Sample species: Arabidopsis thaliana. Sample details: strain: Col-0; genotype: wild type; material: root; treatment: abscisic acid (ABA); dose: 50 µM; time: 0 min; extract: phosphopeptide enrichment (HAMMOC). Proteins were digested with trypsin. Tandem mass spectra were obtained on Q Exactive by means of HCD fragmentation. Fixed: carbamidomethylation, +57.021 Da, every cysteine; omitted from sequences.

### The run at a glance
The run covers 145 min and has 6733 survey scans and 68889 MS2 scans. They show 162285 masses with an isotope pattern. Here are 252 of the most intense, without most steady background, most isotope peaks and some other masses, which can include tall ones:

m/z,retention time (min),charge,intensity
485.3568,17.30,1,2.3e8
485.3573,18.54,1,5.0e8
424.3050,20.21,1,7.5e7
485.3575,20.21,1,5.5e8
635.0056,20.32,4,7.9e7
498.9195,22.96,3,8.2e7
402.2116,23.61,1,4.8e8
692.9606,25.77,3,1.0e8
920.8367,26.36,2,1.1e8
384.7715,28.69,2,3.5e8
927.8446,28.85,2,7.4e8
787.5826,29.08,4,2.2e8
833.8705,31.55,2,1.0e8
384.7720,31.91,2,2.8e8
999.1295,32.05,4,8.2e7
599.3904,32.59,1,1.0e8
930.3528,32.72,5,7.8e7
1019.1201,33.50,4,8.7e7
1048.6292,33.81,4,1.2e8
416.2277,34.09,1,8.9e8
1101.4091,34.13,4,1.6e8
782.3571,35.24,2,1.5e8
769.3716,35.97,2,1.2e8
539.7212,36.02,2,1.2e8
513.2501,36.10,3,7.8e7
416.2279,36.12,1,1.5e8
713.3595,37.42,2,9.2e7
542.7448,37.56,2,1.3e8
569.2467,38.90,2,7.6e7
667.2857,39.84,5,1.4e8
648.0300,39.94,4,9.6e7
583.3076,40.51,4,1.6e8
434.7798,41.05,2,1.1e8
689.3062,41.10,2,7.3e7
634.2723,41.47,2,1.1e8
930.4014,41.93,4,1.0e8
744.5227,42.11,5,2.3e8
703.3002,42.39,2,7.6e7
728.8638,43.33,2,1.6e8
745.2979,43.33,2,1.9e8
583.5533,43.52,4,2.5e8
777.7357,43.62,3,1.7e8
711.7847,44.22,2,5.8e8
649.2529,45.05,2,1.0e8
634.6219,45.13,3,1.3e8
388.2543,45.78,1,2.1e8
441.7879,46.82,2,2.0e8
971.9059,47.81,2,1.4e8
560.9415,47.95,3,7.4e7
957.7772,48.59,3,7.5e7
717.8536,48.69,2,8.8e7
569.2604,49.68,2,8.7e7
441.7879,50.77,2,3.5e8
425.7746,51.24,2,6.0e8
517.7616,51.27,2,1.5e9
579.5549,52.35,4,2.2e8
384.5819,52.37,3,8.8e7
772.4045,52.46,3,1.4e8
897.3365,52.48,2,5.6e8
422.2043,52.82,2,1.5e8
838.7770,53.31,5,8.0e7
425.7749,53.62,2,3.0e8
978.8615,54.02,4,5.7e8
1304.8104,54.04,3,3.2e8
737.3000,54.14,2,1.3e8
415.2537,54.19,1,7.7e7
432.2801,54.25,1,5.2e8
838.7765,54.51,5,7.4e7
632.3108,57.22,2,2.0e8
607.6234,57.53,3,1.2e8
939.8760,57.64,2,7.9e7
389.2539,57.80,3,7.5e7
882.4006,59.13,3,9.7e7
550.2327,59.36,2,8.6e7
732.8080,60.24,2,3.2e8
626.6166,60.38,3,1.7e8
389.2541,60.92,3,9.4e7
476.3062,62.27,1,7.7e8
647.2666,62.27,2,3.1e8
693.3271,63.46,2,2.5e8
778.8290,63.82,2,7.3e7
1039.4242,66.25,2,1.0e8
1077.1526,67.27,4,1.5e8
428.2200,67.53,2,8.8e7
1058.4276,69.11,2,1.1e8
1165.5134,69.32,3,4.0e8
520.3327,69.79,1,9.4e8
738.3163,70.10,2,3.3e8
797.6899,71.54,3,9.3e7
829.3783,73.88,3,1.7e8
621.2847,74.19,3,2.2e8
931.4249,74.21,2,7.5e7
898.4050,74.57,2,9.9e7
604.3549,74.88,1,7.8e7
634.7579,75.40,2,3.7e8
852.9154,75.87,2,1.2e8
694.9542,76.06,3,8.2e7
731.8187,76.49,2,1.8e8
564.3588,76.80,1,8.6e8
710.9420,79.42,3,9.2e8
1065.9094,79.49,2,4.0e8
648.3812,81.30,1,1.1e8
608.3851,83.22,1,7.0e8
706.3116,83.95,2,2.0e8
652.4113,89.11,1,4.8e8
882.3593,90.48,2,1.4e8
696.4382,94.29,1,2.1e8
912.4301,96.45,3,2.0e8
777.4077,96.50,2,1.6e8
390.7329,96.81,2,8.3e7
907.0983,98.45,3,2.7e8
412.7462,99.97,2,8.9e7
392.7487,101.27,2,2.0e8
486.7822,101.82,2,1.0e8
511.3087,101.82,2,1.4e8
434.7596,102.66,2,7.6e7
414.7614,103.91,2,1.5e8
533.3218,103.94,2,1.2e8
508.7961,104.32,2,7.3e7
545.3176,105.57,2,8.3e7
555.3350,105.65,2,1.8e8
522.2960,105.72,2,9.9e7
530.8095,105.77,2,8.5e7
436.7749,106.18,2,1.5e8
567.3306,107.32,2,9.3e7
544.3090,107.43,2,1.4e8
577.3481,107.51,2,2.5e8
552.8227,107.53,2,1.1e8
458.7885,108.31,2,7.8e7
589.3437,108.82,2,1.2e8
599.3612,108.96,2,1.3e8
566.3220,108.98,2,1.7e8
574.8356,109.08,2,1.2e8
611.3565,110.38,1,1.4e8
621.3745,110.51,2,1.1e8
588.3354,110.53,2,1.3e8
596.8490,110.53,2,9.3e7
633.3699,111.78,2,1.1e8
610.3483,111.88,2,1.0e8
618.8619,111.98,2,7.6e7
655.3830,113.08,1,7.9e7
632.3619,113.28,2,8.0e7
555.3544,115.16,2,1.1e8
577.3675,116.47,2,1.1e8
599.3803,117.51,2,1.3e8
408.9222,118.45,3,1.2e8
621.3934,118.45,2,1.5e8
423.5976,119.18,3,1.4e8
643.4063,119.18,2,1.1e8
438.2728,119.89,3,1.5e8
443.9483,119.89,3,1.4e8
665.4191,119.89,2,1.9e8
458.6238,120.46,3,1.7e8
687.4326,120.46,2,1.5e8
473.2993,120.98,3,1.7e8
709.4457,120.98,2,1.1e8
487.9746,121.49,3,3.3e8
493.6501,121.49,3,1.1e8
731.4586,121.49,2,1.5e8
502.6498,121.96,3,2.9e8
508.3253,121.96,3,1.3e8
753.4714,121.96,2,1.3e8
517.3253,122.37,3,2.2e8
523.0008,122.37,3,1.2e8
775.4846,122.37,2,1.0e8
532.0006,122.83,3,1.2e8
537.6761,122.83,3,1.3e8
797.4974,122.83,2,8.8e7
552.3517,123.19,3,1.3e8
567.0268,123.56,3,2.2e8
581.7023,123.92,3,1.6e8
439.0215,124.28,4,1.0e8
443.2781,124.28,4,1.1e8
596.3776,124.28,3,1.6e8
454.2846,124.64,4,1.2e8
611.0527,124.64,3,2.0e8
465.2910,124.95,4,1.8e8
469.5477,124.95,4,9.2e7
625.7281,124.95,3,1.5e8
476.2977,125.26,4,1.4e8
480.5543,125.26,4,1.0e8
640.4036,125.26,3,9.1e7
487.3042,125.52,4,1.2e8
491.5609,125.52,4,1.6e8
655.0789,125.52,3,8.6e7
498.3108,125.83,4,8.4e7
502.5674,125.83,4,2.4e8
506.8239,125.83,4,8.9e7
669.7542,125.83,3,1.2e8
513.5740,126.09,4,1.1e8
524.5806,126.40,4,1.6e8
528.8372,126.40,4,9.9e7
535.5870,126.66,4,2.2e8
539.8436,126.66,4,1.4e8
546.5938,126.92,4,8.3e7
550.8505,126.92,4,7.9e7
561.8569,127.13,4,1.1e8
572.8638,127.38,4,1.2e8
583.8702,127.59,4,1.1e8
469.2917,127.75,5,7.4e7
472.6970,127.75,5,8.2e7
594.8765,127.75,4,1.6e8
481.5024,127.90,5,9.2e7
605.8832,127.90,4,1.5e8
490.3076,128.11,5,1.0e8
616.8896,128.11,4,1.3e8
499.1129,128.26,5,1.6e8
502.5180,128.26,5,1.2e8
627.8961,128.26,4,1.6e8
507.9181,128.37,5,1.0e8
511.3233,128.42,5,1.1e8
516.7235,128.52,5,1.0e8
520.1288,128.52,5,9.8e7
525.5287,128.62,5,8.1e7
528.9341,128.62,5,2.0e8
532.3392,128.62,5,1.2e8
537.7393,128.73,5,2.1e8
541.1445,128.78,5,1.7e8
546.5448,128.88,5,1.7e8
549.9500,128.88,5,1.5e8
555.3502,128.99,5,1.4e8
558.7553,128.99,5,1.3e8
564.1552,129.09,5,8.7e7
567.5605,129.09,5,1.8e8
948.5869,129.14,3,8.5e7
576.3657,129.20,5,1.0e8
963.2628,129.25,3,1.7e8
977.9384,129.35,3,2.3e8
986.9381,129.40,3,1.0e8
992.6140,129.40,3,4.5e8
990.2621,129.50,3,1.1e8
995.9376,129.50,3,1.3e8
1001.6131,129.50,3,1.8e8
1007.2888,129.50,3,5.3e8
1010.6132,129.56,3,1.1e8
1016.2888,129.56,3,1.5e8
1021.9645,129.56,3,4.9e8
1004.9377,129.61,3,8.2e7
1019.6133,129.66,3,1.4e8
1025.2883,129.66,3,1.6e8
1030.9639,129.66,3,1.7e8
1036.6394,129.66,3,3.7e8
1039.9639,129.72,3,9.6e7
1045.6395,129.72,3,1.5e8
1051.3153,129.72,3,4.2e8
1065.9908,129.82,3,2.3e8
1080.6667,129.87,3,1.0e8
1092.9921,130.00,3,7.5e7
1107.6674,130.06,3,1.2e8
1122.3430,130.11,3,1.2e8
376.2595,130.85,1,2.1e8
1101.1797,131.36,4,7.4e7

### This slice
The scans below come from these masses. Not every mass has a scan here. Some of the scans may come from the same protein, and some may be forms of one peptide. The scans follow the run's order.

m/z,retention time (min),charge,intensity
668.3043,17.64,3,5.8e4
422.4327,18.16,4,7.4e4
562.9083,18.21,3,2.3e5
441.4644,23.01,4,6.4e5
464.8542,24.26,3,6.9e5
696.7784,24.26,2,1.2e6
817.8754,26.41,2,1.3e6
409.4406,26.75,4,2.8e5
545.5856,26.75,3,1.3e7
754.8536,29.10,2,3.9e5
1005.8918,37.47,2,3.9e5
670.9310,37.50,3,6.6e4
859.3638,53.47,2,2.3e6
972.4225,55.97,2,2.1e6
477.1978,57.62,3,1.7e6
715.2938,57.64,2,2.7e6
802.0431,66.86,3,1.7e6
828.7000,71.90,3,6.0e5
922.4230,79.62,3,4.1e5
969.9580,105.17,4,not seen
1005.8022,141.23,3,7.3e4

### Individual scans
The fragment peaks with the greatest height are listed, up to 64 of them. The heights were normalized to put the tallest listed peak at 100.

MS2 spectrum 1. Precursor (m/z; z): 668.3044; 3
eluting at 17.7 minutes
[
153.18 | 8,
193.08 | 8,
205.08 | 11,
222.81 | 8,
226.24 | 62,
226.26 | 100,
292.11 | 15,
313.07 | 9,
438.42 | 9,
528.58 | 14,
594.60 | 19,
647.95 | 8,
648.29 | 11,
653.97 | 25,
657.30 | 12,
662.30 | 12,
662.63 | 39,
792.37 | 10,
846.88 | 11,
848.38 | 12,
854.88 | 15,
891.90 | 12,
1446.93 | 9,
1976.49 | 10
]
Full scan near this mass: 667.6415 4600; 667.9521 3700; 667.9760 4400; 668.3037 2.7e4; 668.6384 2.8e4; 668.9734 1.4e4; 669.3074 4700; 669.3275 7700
Fragment matches: nothing assigned
ID: unknown

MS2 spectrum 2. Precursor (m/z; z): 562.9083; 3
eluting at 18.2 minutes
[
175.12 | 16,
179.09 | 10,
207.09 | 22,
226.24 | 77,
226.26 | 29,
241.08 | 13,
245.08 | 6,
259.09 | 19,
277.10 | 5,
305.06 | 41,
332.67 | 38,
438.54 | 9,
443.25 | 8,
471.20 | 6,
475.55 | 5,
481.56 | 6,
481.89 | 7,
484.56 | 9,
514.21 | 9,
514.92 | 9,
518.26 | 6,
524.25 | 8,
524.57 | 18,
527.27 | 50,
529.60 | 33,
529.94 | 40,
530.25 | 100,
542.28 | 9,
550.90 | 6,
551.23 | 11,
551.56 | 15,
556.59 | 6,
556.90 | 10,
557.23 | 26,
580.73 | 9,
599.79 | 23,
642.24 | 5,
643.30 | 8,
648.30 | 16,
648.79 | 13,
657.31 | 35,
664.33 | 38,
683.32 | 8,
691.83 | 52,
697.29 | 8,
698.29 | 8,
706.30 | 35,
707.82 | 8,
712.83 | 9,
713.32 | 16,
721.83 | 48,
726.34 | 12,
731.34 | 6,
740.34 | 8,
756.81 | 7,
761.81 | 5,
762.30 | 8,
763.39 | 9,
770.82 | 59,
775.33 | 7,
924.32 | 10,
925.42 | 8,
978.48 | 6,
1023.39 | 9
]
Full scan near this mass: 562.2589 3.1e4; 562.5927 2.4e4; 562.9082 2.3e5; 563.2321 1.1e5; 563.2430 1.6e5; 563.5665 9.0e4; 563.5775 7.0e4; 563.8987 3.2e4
Fragment matches: y(1) = 175.12, y(5) = 527.27, y(6) = 664.33, y(6)(2+) = 332.67, y(7) = 763.39, y(9) = 978.48, y(10)(2+) = 518.26, y(11)(2+) = 599.79, y(12)(2+) = 643.30, y(13)(2+) = 691.83, y(14)(2+) = 775.33, b(2) = 305.06, b(4)(2+) = 245.08, b(8) = 924.32, b(9) = 1023.39, b(10)(2+) = 580.73, b(14)(2+) = 756.81, y(13)-NH3(2+) = 683.32, y(14)-H3PO4(2+) = 726.34, b(2)-H3PO4 = 207.09, b(7)-H3PO4 = 698.29, b(9)-H3PO4 = 925.42, b(14)-H3PO4(2+) = 707.82, precursor-H3PO4(3+) = 530.25, precursor-H2O(3+) = 556.90, precursor-NH3(3+) = 557.23
ID: HS[+79.9663]PSYGSQVHGGTHR
Chance of being right: 0.99
Next best: -
Source protein: Plant UBX domain-containing protein 9 (PUX9, Q4V3D3)

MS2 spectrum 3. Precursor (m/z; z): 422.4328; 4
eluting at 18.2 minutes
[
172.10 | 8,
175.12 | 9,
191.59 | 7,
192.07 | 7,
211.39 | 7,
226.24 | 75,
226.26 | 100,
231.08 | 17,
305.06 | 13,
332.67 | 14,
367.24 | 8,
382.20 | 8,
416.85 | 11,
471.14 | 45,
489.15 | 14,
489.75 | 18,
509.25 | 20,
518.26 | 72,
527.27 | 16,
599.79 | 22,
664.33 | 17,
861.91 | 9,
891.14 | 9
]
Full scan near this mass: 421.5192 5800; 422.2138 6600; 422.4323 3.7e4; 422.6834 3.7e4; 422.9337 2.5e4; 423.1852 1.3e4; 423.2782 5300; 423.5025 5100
Same neutral mass as scan 2, in a different charge state and at about the same time. The peaks in common include scan 2's b(2), y(1), y(5), y(6), y(6)(2+), y(10)(2+) and y(11)(2+).
Fragment matches: y(1) = 175.12, y(5) = 527.27, y(6) = 664.33, y(6)(2+) = 332.67, y(7)(2+) = 382.20, y(9)(2+) = 489.75, y(10)(2+) = 518.26, y(11)(2+) = 599.79, b(2) = 305.06, b(4) = 489.15, b(4)-H2O = 471.14
ID: HS[+79.9663]PSYGSQVHGGTHR
Chance of being right: 0.99
Next best: -
Source protein: Plant UBX domain-containing protein 9 (PUX9, Q4V3D3)

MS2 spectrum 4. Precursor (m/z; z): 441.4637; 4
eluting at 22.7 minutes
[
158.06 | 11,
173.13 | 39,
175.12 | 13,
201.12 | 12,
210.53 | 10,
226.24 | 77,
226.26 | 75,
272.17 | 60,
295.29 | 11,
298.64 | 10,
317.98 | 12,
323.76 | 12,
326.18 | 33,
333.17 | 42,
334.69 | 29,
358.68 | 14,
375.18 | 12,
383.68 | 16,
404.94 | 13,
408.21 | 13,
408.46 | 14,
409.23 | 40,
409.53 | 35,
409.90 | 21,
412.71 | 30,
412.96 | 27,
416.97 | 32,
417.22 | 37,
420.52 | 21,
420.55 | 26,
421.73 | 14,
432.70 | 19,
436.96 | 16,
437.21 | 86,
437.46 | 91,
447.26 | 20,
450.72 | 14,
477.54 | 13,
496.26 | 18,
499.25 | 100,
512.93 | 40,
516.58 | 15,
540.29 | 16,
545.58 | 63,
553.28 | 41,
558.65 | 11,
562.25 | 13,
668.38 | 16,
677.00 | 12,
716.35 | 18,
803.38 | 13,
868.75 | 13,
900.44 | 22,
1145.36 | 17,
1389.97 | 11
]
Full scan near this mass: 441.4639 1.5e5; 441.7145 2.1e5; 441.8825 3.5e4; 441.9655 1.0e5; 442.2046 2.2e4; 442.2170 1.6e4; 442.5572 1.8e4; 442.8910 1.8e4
Fragment matches: y(1) = 175.12, y(2) = 272.17, y(3) = 409.23, y(4) = 496.26, y(5) = 553.28, y(6) = 716.35, y(6)(2+) = 358.68, y(7) = 803.38, y(8) = 900.44, y(8)(2+) = 450.72, y(9)(2+) = 499.25, y(9)(3+) = 333.17, y(14)(3+) = 545.58, b(6)(2+) = 383.68, b(6)-H3PO4 = 668.38, b(6)-H3PO4(2+) = 334.69, b(6)-NH3(2+) = 375.18, precursor-H3PO4(4+) = 416.97, precursor-H2O(4+) = 436.96, precursor-NH3(4+) = 437.21, precursor-H3PO4(4+) isotope = 417.22, precursor-NH3(4+) isotope = 437.46
ID: KS[+79.9663]LNRSPPSYGSHPR
Chance of being right: 0.60
Next best: KSLNRS[+79.9663]PPSYGSHPR (0.35)
The fragments leave the site open.
Source protein: RRM domain-containing protein (AXX17_At3g13400, A0A178VK17)

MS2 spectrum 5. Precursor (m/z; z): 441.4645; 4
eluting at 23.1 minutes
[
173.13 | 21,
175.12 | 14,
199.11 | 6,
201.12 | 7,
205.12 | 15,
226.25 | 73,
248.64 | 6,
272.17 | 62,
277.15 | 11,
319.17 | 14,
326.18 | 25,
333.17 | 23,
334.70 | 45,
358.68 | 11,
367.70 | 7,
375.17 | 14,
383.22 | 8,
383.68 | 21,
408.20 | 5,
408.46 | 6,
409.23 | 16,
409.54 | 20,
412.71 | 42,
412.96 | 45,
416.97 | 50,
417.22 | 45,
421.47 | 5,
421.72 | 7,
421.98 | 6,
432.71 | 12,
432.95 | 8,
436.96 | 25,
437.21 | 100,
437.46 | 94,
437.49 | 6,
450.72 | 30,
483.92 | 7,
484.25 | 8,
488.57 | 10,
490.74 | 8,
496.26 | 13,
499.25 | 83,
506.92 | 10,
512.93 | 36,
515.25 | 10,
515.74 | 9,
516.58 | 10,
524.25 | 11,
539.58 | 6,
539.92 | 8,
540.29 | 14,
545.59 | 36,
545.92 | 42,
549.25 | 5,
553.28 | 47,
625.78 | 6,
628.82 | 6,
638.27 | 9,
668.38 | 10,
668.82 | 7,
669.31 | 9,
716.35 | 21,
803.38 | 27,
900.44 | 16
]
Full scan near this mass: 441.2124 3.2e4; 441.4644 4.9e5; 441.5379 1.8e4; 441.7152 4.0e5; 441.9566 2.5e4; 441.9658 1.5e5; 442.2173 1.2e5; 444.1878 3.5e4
Fragment matches: y(1) = 175.12, y(2) = 272.17, y(3) = 409.23, y(3)(2+) = 205.12, y(4) = 496.26, y(4)(2+) = 248.64, y(5) = 553.28, y(5)(2+) = 277.15, y(6) = 716.35, y(6)(2+) = 358.68, y(7) = 803.38, y(8) = 900.44, y(8)(2+) = 450.72, y(9)(2+) = 499.25, y(9)(3+) = 333.17, y(13)(3+) = 516.58, y(14)(3+) = 545.59, b(6)(2+) = 383.68, b(9)(2+) = 524.25, y(12)-H3PO4(2+) = 668.82, b(2)-NH3 = 199.11, b(6)-H3PO4 = 668.38, b(6)-H3PO4(2+) = 334.70, b(6)-NH3(2+) = 375.17, b(7)-H3PO4(2+) = 383.22, b(9)-H2O(2+) = 515.25, b(9)-NH3(2+) = 515.74, b(11)-NH3(2+) = 625.78, b(12)-H3PO4(2+) = 628.82, precursor-H3PO4(4+) = 416.97, precursor-H2O(4+) = 436.96, precursor-NH3(4+) = 437.21, internal SL-CO = 173.13, internal SL = 201.12, precursor-H3PO4(4+) isotope = 417.22, precursor-NH3(4+) isotope = 437.46, y(14)(3+) isotope = 545.92
ID: KSLNRS[+79.9663]PPSYGSHPR
Chance of being right: 0.55
Next best: KS[+79.9663]LNRSPPSYGSHPR (0.40)
The fragments leave the site open.
Source protein: RRM domain-containing protein (AXX17_At3g13400, A0A178VK17)

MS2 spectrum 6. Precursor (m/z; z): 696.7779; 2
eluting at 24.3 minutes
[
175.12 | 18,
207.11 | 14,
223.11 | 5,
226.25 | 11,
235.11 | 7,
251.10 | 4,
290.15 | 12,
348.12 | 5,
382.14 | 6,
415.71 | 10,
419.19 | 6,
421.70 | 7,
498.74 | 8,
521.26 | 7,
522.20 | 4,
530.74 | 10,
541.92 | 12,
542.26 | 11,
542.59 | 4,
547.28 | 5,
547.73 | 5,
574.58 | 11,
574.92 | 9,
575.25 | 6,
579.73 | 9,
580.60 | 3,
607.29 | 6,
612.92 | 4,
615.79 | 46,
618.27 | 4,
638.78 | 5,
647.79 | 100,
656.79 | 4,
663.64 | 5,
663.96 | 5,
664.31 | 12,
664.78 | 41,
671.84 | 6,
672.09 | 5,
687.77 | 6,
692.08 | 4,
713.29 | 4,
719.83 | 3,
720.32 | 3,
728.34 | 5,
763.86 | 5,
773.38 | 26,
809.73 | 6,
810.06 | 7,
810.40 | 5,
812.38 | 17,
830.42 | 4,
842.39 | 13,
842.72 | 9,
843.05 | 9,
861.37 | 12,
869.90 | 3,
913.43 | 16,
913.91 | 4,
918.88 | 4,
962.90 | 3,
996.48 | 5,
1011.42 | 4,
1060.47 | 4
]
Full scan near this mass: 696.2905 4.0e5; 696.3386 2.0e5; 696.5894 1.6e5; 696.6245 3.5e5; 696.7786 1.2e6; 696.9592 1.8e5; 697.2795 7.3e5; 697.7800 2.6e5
Fragment matches: y(1) = 175.12, y(2) = 290.15, y(3) = 419.19, y(4) = 547.28, y(6) = 773.38, y(8) = 1011.42, y(9)(2+) = 579.73, b(2) = 235.11, b(3) = 382.14, y(7)-H3PO4(2+) = 421.70, y(8)-H3PO4 = 913.43, y(9)-H3PO4 = 1060.47, y(9)-H3PO4(2+) = 530.74, y(9)-CH4SO(2+) = 547.73, b(5)-H3PO4 = 522.20, a(2) = 207.11, precursor-H3PO4(2+) = 647.79, precursor-CH4SO(2+) = 664.78, precursor-H2O(2+) = 687.77
ID: SFM[+15.9949]AS[+79.9663]PEKEDR
Chance of being right: 0.99
Next best: -
Source protein: Uncharacterized protein F7A10.13 (F7A10.13, Q9C8A5)

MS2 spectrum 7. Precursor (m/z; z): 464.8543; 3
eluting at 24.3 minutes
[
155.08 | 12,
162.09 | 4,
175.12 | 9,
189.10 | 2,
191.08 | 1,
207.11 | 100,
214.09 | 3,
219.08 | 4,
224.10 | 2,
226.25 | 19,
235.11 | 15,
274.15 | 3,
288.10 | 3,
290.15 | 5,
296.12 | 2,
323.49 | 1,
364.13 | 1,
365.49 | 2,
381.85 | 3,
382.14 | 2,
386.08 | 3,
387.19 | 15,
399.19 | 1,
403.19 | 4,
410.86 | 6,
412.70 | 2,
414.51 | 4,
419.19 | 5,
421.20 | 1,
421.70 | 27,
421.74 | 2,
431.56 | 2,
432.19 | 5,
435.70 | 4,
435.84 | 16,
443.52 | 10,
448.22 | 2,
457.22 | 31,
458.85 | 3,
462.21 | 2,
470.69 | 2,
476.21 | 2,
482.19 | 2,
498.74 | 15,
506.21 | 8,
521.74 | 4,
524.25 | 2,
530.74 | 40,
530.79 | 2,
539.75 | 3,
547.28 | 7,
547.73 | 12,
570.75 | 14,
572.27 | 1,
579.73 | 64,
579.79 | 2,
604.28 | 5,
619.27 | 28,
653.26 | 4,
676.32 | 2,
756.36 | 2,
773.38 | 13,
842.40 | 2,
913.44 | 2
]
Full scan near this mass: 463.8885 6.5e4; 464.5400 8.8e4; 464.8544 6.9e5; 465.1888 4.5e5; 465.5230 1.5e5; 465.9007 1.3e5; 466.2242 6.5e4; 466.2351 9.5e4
The same neutral mass as scan 6, at another charge and at about the same time. Shared peaks include that scan's b(2), b(3), y(1), y(2), y(3), y(4), y(6) and y(9)(2+).
Fragment matches: y(1) = 175.12, y(2) = 290.15, y(3) = 419.19, y(4) = 547.28, y(4)(2+) = 274.15, y(5) = 676.32, y(6) = 773.38, y(6)(2+) = 387.19, y(7)(2+) = 470.69, y(8)(2+) = 506.21, y(9)(2+) = 579.73, y(10)(2+) = 653.26, y(10)(3+) = 435.84, b(2) = 235.11, b(3) = 382.14, y(6)-NH3 = 756.36, y(7)-H3PO4 = 842.40, y(7)-H3PO4(2+) = 421.70, y(8)-H3PO4 = 913.44, y(8)-H3PO4(2+) = 457.22, y(9)-H3PO4(2+) = 530.74, y(9)-CH4SO(2+) = 547.73, y(10)-H3PO4(2+) = 604.28, b(3)-H2O = 364.13, a(2) = 207.11, precursor-H3PO4(3+) = 432.19, precursor-CH4SO(3+) = 443.52, precursor-H2O(3+) = 458.85, internal M[+15.9949]A-CO = 191.08, internal M[+15.9949]A = 219.08, internal M[+15.9949]AS[+79.9663] = 386.08
ID: SFM[+15.9949]AS[+79.9663]PEKEDR
Chance of being right: 0.99
Next best: -
Source protein: Uncharacterized protein F7A10.13 (F7A10.13, Q9C8A5)

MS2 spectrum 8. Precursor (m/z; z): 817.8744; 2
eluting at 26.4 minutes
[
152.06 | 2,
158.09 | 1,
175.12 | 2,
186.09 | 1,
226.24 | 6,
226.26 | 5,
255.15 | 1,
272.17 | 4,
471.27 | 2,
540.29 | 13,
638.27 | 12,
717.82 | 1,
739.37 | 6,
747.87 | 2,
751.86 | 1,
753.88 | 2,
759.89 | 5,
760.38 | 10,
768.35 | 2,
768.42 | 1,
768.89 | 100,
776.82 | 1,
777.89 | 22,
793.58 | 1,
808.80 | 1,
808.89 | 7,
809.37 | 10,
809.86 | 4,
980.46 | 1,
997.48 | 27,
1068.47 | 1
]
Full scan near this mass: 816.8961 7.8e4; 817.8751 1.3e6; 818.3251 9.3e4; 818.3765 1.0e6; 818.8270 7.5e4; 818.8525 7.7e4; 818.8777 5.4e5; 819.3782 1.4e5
Fragment matches: y(1) = 175.12, y(2) = 272.17, y(9) = 997.48, y(12)(2+) = 717.82, b(4) = 471.27, b(5) = 638.27, y(1)-NH3 = 158.09, y(2)-NH3 = 255.15, y(9)-NH3 = 980.46, b(5)-H3PO4 = 540.29, precursor-H3PO4(2+) = 768.89
ID: SLNRS[+79.9663]PPSYGSHPR
Chance of being right: 0.90
Next best: -
Source protein: RRM domain-containing protein (AXX17_At3g13400, A0A178VK17)

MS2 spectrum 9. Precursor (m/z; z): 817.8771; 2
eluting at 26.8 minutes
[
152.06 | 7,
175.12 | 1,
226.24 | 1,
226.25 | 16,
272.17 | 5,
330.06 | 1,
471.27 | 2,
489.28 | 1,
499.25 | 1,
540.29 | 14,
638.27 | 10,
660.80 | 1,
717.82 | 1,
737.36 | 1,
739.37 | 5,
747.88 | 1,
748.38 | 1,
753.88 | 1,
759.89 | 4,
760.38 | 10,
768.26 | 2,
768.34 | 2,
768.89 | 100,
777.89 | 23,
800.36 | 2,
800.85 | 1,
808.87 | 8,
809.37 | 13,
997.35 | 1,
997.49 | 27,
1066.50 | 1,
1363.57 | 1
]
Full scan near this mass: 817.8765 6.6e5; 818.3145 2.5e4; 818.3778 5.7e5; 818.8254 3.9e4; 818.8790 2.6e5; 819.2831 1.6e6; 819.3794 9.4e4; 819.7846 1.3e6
The same precursor as scan 8 and at about the same time. Shared peaks include scan 8's b(4), b(5), y(1), y(2), y(9) and y(12)(2+).
Fragment matches: y(1) = 175.12, y(2) = 272.17, y(9) = 997.49, y(9)(2+) = 499.25, y(11)(2+) = 660.80, y(12)(2+) = 717.82, b(4) = 471.27, b(5) = 638.27, b(12) = 1363.57, b(5)-H3PO4 = 540.29, precursor-H3PO4(2+) = 768.89, precursor-H2O(2+) = 808.87, precursor-NH3(2+) = 809.37
ID: SLNRS[+79.9663]PPSYGSHPR
Chance of being right: 0.90
Next best: -
Source protein: RRM domain-containing protein (AXX17_At3g13400, A0A178VK17)

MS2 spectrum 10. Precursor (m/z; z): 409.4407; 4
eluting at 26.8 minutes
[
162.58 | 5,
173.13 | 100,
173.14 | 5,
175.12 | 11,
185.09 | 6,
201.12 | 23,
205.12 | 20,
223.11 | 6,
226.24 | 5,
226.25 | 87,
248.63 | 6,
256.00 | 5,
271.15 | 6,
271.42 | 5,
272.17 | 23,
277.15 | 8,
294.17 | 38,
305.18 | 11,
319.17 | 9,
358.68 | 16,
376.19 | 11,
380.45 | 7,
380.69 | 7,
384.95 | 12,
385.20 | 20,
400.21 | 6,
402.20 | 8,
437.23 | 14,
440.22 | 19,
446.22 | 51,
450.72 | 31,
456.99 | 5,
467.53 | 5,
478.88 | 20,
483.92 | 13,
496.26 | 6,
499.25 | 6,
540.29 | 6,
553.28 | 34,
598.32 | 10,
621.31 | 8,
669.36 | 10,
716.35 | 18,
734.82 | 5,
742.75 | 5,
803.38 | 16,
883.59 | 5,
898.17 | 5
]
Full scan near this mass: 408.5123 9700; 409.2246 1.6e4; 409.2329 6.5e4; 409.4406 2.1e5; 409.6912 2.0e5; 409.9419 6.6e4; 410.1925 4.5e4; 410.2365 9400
The same neutral mass as scan 9, at another charge and at about the same time. Recurring here: that scan's y(1), y(2) and y(9)(2+).
Fragment matches: y(1) = 175.12, y(2) = 272.17, y(3)(2+) = 205.12, y(4) = 496.26, y(4)(2+) = 248.63, y(5) = 553.28, y(5)(2+) = 277.15, y(6) = 716.35, y(6)(2+) = 358.68, y(7) = 803.38, y(7)(2+) = 402.20, y(8)(2+) = 450.72, y(9)(2+) = 499.25, y(12)(3+) = 478.88, b(2) = 201.12, b(5)-H3PO4 = 540.29, b(6)-H3PO4(2+) = 319.17, a(2) = 173.13, precursor-H3PO4(4+) = 384.95, internal PS = 185.09, internal NR = 271.15, precursor-H3PO4(4+) isotope = 385.20
ID: SLNRS[+79.9663]PPSYGSHPR
Chance of being right: 0.95
Next best: S[+79.9663]LNRSPPSYGSHPR (0.05)
The fragments leave the site open.
Source protein: RRM domain-containing protein (AXX17_At3g13400, A0A178VK17)

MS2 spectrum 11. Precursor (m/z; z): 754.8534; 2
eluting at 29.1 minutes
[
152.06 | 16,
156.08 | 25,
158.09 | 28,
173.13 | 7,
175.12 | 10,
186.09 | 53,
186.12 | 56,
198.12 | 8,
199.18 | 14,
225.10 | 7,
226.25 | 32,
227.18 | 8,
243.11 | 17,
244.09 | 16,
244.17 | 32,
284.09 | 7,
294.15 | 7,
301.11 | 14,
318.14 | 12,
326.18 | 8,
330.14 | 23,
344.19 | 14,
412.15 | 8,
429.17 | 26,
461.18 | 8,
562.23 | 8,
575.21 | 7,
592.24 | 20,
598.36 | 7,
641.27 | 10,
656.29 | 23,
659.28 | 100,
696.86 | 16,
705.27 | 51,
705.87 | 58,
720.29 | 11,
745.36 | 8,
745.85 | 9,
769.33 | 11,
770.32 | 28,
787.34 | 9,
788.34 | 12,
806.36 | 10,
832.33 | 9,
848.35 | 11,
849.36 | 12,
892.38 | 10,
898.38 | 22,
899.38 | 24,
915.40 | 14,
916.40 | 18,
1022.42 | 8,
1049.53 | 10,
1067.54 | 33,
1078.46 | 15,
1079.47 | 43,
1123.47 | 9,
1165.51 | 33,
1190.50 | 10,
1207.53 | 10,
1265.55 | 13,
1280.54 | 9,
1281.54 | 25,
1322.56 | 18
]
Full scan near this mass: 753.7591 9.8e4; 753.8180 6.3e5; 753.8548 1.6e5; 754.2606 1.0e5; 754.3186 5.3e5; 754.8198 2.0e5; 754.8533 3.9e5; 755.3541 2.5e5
Fragment matches: y(2) = 244.17, y(6) = 598.36, y(11) = 1165.51, b(4) = 344.19, b(13) = 1265.55, y(11)-H3PO4 = 1067.54, b(4)-H2O = 326.18, precursor-H3PO4(2+) = 705.87, precursor-H2O(2+) = 745.85
ID: SAGKPSSS[+79.9663]EPSGLPK
Chance of being right: 0.30
Next best: SAGKPSS[+79.9663]SEPSGLPK (0.15); SAGKPS[+79.9663]SSEPSGLPK (0.15)
The fragments leave the site open.
Source protein: Transcription initiation factor TFIID subunit 1 (TAF1, Q8LRK9), if the peptide is right

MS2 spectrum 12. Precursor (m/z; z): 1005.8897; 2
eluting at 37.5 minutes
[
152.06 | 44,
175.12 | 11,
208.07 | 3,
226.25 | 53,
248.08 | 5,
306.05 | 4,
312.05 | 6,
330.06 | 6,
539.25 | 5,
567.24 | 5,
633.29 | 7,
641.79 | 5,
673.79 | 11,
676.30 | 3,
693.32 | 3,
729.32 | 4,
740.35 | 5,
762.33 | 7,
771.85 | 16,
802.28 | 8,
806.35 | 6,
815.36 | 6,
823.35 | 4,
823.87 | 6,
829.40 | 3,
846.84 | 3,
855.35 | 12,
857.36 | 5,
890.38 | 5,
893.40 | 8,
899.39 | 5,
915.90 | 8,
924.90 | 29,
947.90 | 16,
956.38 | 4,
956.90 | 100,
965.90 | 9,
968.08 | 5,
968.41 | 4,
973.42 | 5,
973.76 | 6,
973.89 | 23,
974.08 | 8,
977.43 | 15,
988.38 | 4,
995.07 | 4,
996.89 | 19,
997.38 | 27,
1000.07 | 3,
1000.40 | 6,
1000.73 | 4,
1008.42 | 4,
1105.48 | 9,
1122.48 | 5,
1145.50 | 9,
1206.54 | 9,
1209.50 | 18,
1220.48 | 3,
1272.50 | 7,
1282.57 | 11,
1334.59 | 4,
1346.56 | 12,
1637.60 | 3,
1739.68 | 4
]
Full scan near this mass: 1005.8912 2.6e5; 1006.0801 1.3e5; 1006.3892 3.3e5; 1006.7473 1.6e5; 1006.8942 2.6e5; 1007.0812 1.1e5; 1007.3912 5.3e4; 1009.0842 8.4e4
Fragment matches: y(1) = 175.12, y(5) = 693.32, y(7) = 893.40, y(8) = 1008.42, y(9) = 1122.48, y(10) = 1209.50, y(11) = 1346.56, y(11)(2+) = 673.79, y(13)(2+) = 771.85, y(14)(2+) = 855.35, b(7) = 802.28, y(5)-NH3 = 676.30, y(7)-CH4SO = 829.40, y(10)-CH4SO = 1145.50, y(11)-CH4SO = 1282.57, y(11)-CH4SO(2+) = 641.79, y(14)-H3PO4(2+) = 806.35, y(14)-NH3(2+) = 846.84, y(16)-H3PO4(2+) = 899.39, b(6)-H3PO4 = 567.24, b(12)-H3PO4 = 1220.48, precursor-H3PO4(2+) = 956.90, precursor-CH4SO(2+) = 973.89, precursor-H2O(2+) = 996.89, precursor-NH3(2+) = 997.38
ID: DADS[+79.9663]PVHSNDAEEEM[+15.9949]IR
Chance of being right: 0.99
Next best: -
Source protein: Plant UBX domain-containing protein 9 (PUX9, Q4V3D3)

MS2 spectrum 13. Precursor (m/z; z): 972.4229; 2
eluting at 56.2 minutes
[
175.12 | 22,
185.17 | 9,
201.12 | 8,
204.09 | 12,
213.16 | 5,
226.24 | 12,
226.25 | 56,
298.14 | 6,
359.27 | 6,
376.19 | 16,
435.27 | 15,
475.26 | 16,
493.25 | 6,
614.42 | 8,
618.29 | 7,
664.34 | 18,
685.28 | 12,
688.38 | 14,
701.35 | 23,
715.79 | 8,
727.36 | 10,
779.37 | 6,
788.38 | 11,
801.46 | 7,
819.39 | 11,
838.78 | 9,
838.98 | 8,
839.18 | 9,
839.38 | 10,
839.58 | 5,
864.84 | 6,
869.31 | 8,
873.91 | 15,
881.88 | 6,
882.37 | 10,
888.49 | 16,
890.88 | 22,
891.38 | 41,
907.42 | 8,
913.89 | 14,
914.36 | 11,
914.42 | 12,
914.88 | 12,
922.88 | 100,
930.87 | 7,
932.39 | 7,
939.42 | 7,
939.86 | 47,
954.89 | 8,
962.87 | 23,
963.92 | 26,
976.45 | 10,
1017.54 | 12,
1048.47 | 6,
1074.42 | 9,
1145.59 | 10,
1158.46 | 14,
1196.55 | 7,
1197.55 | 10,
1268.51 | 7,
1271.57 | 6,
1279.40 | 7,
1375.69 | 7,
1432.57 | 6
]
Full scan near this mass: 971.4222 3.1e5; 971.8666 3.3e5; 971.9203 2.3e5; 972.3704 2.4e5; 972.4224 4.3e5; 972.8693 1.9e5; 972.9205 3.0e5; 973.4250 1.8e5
Fragment matches: y(1) = 175.12, y(3) = 376.19, y(4) = 475.26, y(6) = 688.38, y(7) = 801.46, y(8) = 888.49, y(9) = 1017.54, y(10) = 1145.59, y(12) = 1375.69, precursor-NH3(2+) = 963.92
ID: GTNS[+79.9663]ETEQESLNVVNSR
Chance of being right: 0.85
Next best: GT[+79.9663]NSETEQESLNVVNSR (0.10)
The fragments leave the site open.
Source protein: Transcription initiation factor TFIID subunit 1 (TAF1, Q8LRK9)

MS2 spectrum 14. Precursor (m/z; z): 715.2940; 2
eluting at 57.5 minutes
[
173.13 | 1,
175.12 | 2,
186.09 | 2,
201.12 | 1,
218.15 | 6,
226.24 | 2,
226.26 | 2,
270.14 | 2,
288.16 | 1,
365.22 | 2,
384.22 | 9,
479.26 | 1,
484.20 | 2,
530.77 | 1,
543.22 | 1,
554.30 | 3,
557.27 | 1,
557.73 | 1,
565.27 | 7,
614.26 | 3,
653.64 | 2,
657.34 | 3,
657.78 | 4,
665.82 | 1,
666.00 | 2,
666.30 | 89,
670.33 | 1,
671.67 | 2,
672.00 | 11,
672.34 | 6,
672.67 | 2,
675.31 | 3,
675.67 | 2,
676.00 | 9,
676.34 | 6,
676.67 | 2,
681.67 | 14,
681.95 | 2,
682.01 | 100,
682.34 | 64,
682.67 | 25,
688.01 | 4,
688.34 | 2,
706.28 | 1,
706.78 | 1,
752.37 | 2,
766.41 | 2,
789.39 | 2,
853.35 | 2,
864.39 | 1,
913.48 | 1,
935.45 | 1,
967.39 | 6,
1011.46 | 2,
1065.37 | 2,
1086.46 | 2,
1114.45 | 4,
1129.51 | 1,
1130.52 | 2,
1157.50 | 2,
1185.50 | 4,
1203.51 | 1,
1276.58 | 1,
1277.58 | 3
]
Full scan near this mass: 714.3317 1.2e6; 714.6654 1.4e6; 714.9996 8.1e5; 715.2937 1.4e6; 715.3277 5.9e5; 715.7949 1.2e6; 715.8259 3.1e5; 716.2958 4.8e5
Fragment matches: y(2) = 218.15, y(3) = 365.22, y(4) = 479.26, y(6) = 789.39, y(8)(2+) = 530.77, y(9)(2+) = 614.26, b(8) = 1065.37, y(2)-NH3 = 201.12, y(9)-H3PO4(2+) = 565.27, b(5)-H3PO4 = 543.22, b(7)-H3PO4 = 853.35, b(8)-H3PO4 = 967.39, b(8)-H3PO4(2+) = 484.20, b(9)-H3PO4 = 1114.45, b(9)-H3PO4(2+) = 557.73, b(10)-H3PO4 = 1185.50, precursor-H3PO4(2+) = 666.30, precursor-H2O(2+) = 706.28, precursor-NH3(2+) = 706.78
ID: SDS[+79.9663]RDFYNFAK
Chance of being right: 0.85
Next best: S[+79.9663]DSRDFYNFAK (0.10)
The fragments leave the site open.
Source protein: Protein PAT1 homolog 2 (PAT1H2, Q94C98)

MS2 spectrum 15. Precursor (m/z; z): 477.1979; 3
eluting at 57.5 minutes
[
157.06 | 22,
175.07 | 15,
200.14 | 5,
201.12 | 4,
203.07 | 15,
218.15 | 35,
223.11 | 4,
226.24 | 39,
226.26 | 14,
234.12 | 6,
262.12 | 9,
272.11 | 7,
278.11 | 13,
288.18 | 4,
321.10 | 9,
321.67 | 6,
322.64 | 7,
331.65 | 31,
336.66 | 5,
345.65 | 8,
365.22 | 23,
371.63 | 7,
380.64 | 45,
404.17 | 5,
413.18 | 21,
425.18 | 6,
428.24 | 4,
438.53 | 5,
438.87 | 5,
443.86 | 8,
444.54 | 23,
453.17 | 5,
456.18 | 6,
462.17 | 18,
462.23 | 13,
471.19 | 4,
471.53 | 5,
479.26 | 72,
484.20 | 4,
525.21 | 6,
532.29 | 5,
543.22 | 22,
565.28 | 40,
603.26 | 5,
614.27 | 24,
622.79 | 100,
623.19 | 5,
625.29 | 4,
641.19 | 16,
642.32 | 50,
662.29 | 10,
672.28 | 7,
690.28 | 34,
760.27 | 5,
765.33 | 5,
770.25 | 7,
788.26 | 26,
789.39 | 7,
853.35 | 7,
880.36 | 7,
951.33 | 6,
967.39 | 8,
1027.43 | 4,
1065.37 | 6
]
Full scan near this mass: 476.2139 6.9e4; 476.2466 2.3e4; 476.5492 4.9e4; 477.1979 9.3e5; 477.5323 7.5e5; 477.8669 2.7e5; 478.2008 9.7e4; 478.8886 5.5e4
Same neutral mass as scan 14, in a different charge state and at about the same time. The peaks in common include scan 14's b(8), y(2), y(3), y(4), y(6) and y(9)(2+).
Fragment matches: y(2) = 218.15, y(3) = 365.22, y(4) = 479.26, y(5) = 642.32, y(5)(2+) = 321.67, y(6) = 789.39, y(9)(2+) = 614.27, b(2) = 203.07, b(5) = 641.19, b(5)(2+) = 321.10, b(6) = 788.26, b(7) = 951.33, b(8) = 1065.37, y(2)-H2O = 200.14, y(2)-NH3 = 201.12, y(4)-NH3 = 462.23, y(5)-NH3 = 625.29, y(9)-H3PO4(2+) = 565.28, y(10)-H3PO4(2+) = 622.79, b(5)-H3PO4 = 543.22, b(5)-H2O = 623.19, b(5)-H3PO4(2+) = 272.11, b(6)-H3PO4 = 690.28, b(6)-H2O = 770.25, b(6)-H3PO4(2+) = 345.65, b(7)-H3PO4 = 853.35, b(8)-H3PO4 = 967.39, b(8)-H3PO4(2+) = 484.20, a(2) = 175.07, a(6) = 760.27, precursor-H3PO4(3+) = 444.54, precursor-H2O(3+) = 471.19, precursor-NH3(3+) = 471.53, internal NF-CO = 234.12, internal NF = 262.12, internal YN = 278.11, internal FYN = 425.18
ID: SDS[+79.9663]RDFYNFAK
Chance of being right: 0.99
Next best: -
Source protein: Protein PAT1 homolog 2 (PAT1H2, Q94C98)

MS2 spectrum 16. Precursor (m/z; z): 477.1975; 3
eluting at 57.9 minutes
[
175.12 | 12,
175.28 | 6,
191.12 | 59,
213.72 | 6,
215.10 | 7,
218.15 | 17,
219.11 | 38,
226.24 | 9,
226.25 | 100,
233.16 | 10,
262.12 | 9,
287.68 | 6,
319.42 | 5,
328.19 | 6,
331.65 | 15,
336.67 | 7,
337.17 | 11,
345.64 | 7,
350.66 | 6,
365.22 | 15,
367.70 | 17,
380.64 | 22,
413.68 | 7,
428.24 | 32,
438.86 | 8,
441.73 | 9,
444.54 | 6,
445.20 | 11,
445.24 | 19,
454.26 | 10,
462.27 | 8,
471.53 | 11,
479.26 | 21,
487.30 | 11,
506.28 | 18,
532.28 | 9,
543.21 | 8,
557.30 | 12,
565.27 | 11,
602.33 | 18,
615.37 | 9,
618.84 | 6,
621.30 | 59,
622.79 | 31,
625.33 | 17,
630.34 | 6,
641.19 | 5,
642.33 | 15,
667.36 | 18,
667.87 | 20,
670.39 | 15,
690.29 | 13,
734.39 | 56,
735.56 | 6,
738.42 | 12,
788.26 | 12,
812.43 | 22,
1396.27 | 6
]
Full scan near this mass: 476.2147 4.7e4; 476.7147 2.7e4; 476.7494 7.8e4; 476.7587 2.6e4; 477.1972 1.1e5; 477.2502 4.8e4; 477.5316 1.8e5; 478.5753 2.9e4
The same precursor as scan 15 and at about the same time. Recurring here: that scan's b(5), b(6), y(2), y(3), y(4) and y(5).
Fragment matches: y(2) = 218.15, y(3) = 365.22, y(4) = 479.26, y(5) = 642.33, b(5) = 641.19, b(6) = 788.26, y(9)-H3PO4(2+) = 565.27, y(10)-H3PO4(2+) = 622.79, b(5)-H3PO4 = 543.21, b(6)-H3PO4 = 690.29, b(6)-H3PO4(2+) = 345.64, precursor-H3PO4(3+) = 444.54, precursor-NH3(3+) = 471.53
ID: SDS[+79.9663]RDFYNFAK
Chance of being right: 0.98
Next best: -
Source protein: Protein PAT1 homolog 2 (PAT1H2, Q94C98)

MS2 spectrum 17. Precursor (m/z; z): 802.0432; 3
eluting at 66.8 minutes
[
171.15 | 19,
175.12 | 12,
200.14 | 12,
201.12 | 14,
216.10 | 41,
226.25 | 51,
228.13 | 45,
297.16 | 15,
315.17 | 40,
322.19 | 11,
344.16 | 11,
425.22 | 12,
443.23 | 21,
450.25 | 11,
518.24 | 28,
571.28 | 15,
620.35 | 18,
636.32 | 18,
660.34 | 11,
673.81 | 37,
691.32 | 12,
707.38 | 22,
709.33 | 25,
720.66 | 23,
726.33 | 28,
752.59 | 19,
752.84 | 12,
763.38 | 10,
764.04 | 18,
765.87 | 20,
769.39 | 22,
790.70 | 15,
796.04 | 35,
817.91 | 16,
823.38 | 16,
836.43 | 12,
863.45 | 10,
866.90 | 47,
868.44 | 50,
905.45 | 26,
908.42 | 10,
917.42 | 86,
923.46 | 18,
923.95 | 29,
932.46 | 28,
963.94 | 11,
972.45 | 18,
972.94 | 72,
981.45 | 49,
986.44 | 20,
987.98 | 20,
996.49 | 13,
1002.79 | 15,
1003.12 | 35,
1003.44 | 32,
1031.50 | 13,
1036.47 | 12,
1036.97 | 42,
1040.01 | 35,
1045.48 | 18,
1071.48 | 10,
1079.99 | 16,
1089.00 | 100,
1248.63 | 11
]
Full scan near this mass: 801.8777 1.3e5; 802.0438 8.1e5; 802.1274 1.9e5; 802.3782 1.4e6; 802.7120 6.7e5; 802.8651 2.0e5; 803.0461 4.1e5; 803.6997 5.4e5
Fragment matches: y(1) = 175.12, y(2) = 322.19, y(3) = 450.25, y(5) = 620.35, y(6) = 707.38, y(7) = 836.43, y(8) = 923.46, y(11)(2+) = 673.81, y(12)(2+) = 709.33, y(13)(2+) = 765.87, y(14)(2+) = 823.38, y(15)(2+) = 866.90, y(16)(2+) = 917.42, y(17)(2+) = 981.45, y(18)(2+) = 1045.48, y(19)(2+) = 1089.00, y(19)(3+) = 726.33, b(3) = 228.13, b(4) = 315.17, b(5) = 443.23, b(6) = 571.28, y(8)-H2O = 905.45, y(11)-H3PO4 = 1248.63, y(12)-H3PO4(2+) = 660.34, y(15)-H3PO4(2+) = 817.91, y(16)-H3PO4(2+) = 868.44, y(16)-H2O(2+) = 908.42, y(17)-H3PO4(2+) = 932.46, y(17)-H2O(2+) = 972.45, y(17)-NH3(2+) = 972.94, y(18)-H3PO4(2+) = 996.49, y(18)-H2O(2+) = 1036.47, y(18)-NH3(2+) = 1036.97, y(19)-H3PO4(2+) = 1040.01, y(19)-H2O(2+) = 1079.99, b(4)-H2O = 297.16, b(5)-H2O = 425.22, a(3) = 200.14, precursor-H3PO4(3+) = 769.39, precursor-H2O(3+) = 796.04, internal IS = 201.12, internal SQ = 216.10, internal SQQ = 344.16
ID: GGISQQTSDLAS[+79.9663]QKSESGLQFR
Chance of being right: 0.60
Next best: GGISQQTSDLASQKS[+79.9663]ESGLQFR (0.35)
The fragments leave the site open.
Source protein: Protein PAT1 homolog 2 (PAT1H2, Q94C98)

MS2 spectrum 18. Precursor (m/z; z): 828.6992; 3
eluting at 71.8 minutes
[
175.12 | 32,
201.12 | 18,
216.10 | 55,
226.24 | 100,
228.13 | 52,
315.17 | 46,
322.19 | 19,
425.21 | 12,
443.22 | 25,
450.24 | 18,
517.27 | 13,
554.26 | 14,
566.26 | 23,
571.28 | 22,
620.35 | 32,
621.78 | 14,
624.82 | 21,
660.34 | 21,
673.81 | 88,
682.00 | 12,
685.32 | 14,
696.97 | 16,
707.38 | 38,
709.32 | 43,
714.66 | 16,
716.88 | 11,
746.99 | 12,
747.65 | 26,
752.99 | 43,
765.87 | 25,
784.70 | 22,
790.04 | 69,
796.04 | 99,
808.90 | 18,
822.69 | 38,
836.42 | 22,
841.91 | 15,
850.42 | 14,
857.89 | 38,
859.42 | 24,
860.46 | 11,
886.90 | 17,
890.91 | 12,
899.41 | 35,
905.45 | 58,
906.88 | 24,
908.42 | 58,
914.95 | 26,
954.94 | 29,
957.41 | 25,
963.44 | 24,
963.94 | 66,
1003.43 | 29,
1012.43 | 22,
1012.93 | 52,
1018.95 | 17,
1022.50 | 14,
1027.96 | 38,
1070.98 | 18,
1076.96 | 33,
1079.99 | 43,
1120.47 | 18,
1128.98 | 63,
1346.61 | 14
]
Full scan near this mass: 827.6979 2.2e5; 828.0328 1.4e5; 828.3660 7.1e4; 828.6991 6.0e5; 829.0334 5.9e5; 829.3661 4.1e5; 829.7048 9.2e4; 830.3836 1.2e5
Fragment matches: y(1) = 175.12, y(2) = 322.19, y(3) = 450.24, y(5) = 620.35, y(6) = 707.38, y(7) = 836.42, y(8) = 1003.43, y(9)(2+) = 566.26, y(11) = 1346.61, y(11)(2+) = 673.81, y(12)(2+) = 709.32, y(13)(2+) = 765.87, y(15)(2+) = 906.88, y(16)(2+) = 957.41, y(19)(2+) = 1128.98, y(19)(3+) = 752.99, b(3) = 228.13, b(4) = 315.17, b(5) = 443.22, b(6) = 571.28, y(8)-H3PO4 = 905.45, y(9)-H3PO4(2+) = 517.27, y(10)-NH3(2+) = 621.78, y(11)-H3PO4(2+) = 624.82, y(12)-H3PO4(2+) = 660.34, y(13)-H3PO4(2+) = 716.88, y(15)-H3PO4(2+) = 857.89, y(16)-H3PO4(2+) = 908.42, y(17)-H2O(2+) = 1012.43, y(17)-NH3(2+) = 1012.93, y(18)-NH3(2+) = 1076.96, y(19)-H3PO4(2+) = 1079.99, b(5)-H2O = 425.21, b(6)-NH3 = 554.26, b(11)-H2O = 1120.47, precursor-H3PO4(3+) = 796.04, precursor-H2O(3+) = 822.69, internal IS = 201.12, internal SQ = 216.10
ID: GGISQQTS[+79.9663]DLASQKS[+79.9663]ESGLQFR
Chance of being right: 0.99
Next best: -
Source protein: Protein PAT1 homolog 2 (PAT1H2, Q94C98)

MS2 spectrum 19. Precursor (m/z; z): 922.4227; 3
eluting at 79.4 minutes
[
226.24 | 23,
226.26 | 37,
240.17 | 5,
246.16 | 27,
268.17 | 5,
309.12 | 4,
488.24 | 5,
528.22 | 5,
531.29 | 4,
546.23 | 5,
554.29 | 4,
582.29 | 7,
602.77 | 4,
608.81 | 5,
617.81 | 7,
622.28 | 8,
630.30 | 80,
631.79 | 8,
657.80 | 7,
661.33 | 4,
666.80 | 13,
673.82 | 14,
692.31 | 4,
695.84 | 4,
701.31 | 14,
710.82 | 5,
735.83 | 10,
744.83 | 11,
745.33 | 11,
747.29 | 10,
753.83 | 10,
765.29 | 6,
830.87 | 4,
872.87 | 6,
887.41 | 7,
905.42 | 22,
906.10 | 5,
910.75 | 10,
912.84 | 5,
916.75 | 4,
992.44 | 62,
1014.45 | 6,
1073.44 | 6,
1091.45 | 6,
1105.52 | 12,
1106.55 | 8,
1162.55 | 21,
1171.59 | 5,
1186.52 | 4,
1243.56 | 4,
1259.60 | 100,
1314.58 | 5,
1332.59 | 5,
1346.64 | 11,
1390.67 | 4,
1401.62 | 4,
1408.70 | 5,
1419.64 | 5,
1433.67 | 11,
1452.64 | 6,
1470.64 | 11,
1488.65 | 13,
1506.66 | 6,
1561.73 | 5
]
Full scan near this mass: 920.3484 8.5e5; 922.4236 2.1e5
Fragment matches: y(10) = 1186.52, y(11)(2+) = 622.28, y(13) = 1401.62, y(13)(2+) = 701.31, y(14) = 1488.65, y(14)(2+) = 744.83, y(13)-H2O(2+) = 692.31, y(14)-H3PO4 = 1390.67, y(14)-H2O = 1470.64, y(14)-H3PO4(2+) = 695.84, y(14)-H2O(2+) = 735.83, y(14)(2+) isotope = 745.33
ID: SASPVSESTTTRASASGGQINS[+79.9663]EFVRG as its M+2 isotope
Chance of being right: 0.65
Next best: -
Source protein: Protein PAT1 homolog 2 (PAT1H2, Q94C98), if the peptide is right

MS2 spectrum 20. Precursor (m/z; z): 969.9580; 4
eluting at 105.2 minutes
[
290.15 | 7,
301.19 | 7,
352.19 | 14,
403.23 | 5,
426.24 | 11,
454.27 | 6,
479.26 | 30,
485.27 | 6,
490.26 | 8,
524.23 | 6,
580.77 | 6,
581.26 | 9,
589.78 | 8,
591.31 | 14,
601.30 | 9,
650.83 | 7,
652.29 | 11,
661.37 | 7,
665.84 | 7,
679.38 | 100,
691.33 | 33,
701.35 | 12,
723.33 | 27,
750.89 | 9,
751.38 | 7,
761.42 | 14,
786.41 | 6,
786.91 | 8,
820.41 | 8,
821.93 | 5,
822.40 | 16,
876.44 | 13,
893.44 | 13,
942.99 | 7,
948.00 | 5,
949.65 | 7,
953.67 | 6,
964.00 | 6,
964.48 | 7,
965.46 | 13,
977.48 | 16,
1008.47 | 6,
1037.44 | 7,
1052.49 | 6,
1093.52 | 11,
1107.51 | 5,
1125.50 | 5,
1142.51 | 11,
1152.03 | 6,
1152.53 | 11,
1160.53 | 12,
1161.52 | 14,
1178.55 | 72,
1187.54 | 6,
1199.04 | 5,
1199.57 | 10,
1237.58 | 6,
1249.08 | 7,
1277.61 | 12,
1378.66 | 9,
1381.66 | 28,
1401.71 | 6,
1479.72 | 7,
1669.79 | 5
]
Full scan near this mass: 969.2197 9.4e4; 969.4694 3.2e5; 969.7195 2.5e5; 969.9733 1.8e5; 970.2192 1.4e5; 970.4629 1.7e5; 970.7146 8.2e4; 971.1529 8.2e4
Fragment matches: y(3) = 301.19, y(5) = 485.27, y(13) = 1381.66, y(13)(2+) = 691.33, b(17)(2+) = 1037.44, b(19)(2+) = 1142.51, b(20)(2+) = 1199.04, y(7)-H2O = 701.35, precursor-H2O(4+) = 965.46
ID: TSSYPQQQTQLQHY[+79.9663]SSEPIIVPESTFTSFPSPGK
Chance of being right: 0.15
Next best: TSSY[+79.9663]PQQQTQLQHYSSEPIIVPESTFTSFPSPGK (0.10); TSS[+79.9663]YPQQQTQLQHYSSEPIIVPESTFTSFPSPGK (0.05); TS[+79.9663]SYPQQQTQLQHYSSEPIIVPESTFTSFPSPGK (0.05)
The fragments leave the site open.
Source protein: Protein PAT1 homolog 2 (PAT1H2, Q94C98), if the peptide is right

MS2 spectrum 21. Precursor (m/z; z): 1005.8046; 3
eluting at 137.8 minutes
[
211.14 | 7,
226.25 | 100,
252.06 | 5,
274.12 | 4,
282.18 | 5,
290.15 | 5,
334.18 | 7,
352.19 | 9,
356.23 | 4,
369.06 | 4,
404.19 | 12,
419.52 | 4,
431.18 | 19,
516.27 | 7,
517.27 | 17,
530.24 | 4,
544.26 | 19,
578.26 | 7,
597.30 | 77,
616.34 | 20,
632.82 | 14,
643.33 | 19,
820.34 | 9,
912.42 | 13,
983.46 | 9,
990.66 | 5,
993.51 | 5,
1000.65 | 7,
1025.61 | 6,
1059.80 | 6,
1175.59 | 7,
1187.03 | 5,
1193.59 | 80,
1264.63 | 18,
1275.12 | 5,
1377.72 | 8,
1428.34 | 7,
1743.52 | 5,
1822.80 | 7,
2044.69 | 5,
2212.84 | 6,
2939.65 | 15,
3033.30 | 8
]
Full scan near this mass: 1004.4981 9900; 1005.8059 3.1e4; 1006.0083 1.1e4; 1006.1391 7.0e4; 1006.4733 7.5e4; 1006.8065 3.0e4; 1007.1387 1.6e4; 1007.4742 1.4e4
Fragment matches: nothing assigned
ID: not identified

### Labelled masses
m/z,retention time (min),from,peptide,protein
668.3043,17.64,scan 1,not assigned,-
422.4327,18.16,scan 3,HS[+79.9663]PSYGSQVHGGTHR,PUX9
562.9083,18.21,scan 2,HS[+79.9663]PSYGSQVHGGTHR,PUX9
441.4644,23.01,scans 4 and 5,KS[+79.9663]LNRSPPSYGSHPR (site uncertain),RRM domain-containing protein (A0A178VK17)
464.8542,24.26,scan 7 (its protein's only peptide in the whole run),SFM[+15.9949]AS[+79.9663]PEKEDR,F7A10.13 (rests on one peptide)
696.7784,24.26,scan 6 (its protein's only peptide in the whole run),SFM[+15.9949]AS[+79.9663]PEKEDR,F7A10.13 (rests on one peptide)
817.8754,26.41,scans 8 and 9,SLNRS[+79.9663]PPSYGSHPR,RRM domain-containing protein (A0A178VK17)
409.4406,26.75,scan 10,SLNRS[+79.9663]PPSYGSHPR (site uncertain),RRM domain-containing protein (A0A178VK17)
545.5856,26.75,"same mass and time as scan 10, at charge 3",SLNRS[+79.9663]PPSYGSHPR (site uncertain),RRM domain-containing protein (A0A178VK17)
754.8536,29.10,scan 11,SAGKPSSS[+79.9663]EPSGLPK (only a guess),"TAF1, if the peptide is right"
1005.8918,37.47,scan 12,DADS[+79.9663]PVHSNDAEEEM[+15.9949]IR,PUX9
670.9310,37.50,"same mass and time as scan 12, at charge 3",DADS[+79.9663]PVHSNDAEEEM[+15.9949]IR,PUX9
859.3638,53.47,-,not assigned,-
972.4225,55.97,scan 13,GTNS[+79.9663]ETEQESLNVVNSR (site uncertain),TAF1
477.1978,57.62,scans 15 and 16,SDS[+79.9663]RDFYNFAK,PAT1H2
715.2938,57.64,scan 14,SDS[+79.9663]RDFYNFAK (site uncertain),PAT1H2
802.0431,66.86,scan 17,GGISQQTSDLAS[+79.9663]QKSESGLQFR (site uncertain),PAT1H2
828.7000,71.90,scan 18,GGISQQTS[+79.9663]DLASQKS[+79.9663]ESGLQFR,PAT1H2
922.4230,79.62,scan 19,SASPVSESTTTRASASGGQINS[+79.9663]EFVRG as its M+2 isotope (uncertain),"PAT1H2, if the peptide is right"
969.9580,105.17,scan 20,TSSYPQQQTQLQHY[+79.9663]SSEPIIVPESTFTSFPSPGK (only a guess),"PAT1H2, if the peptide is right"
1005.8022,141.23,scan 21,not assigned,-

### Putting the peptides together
- Scans 2, 3 and 12: 2 peptides of Plant UBX domain-containing protein 9 (PUX9, Q4V3D3). These scans cover residues 163-194 of its 469 residues.
- Scans 4, 5, 8, 9 and 10: 2 peptides of RRM domain-containing protein (AXX17_At3g13400, A0A178VK17). These scans cover residues 235-249 of its 404 residues.
- Scans 14, 15, 16, 17 and 18: 2 peptides of Protein PAT1 homolog 2 (PAT1H2, Q94C98). These scans cover residues 4-14 and 354-375 of its 787 residues. Scans 19 and 20 may belong here too.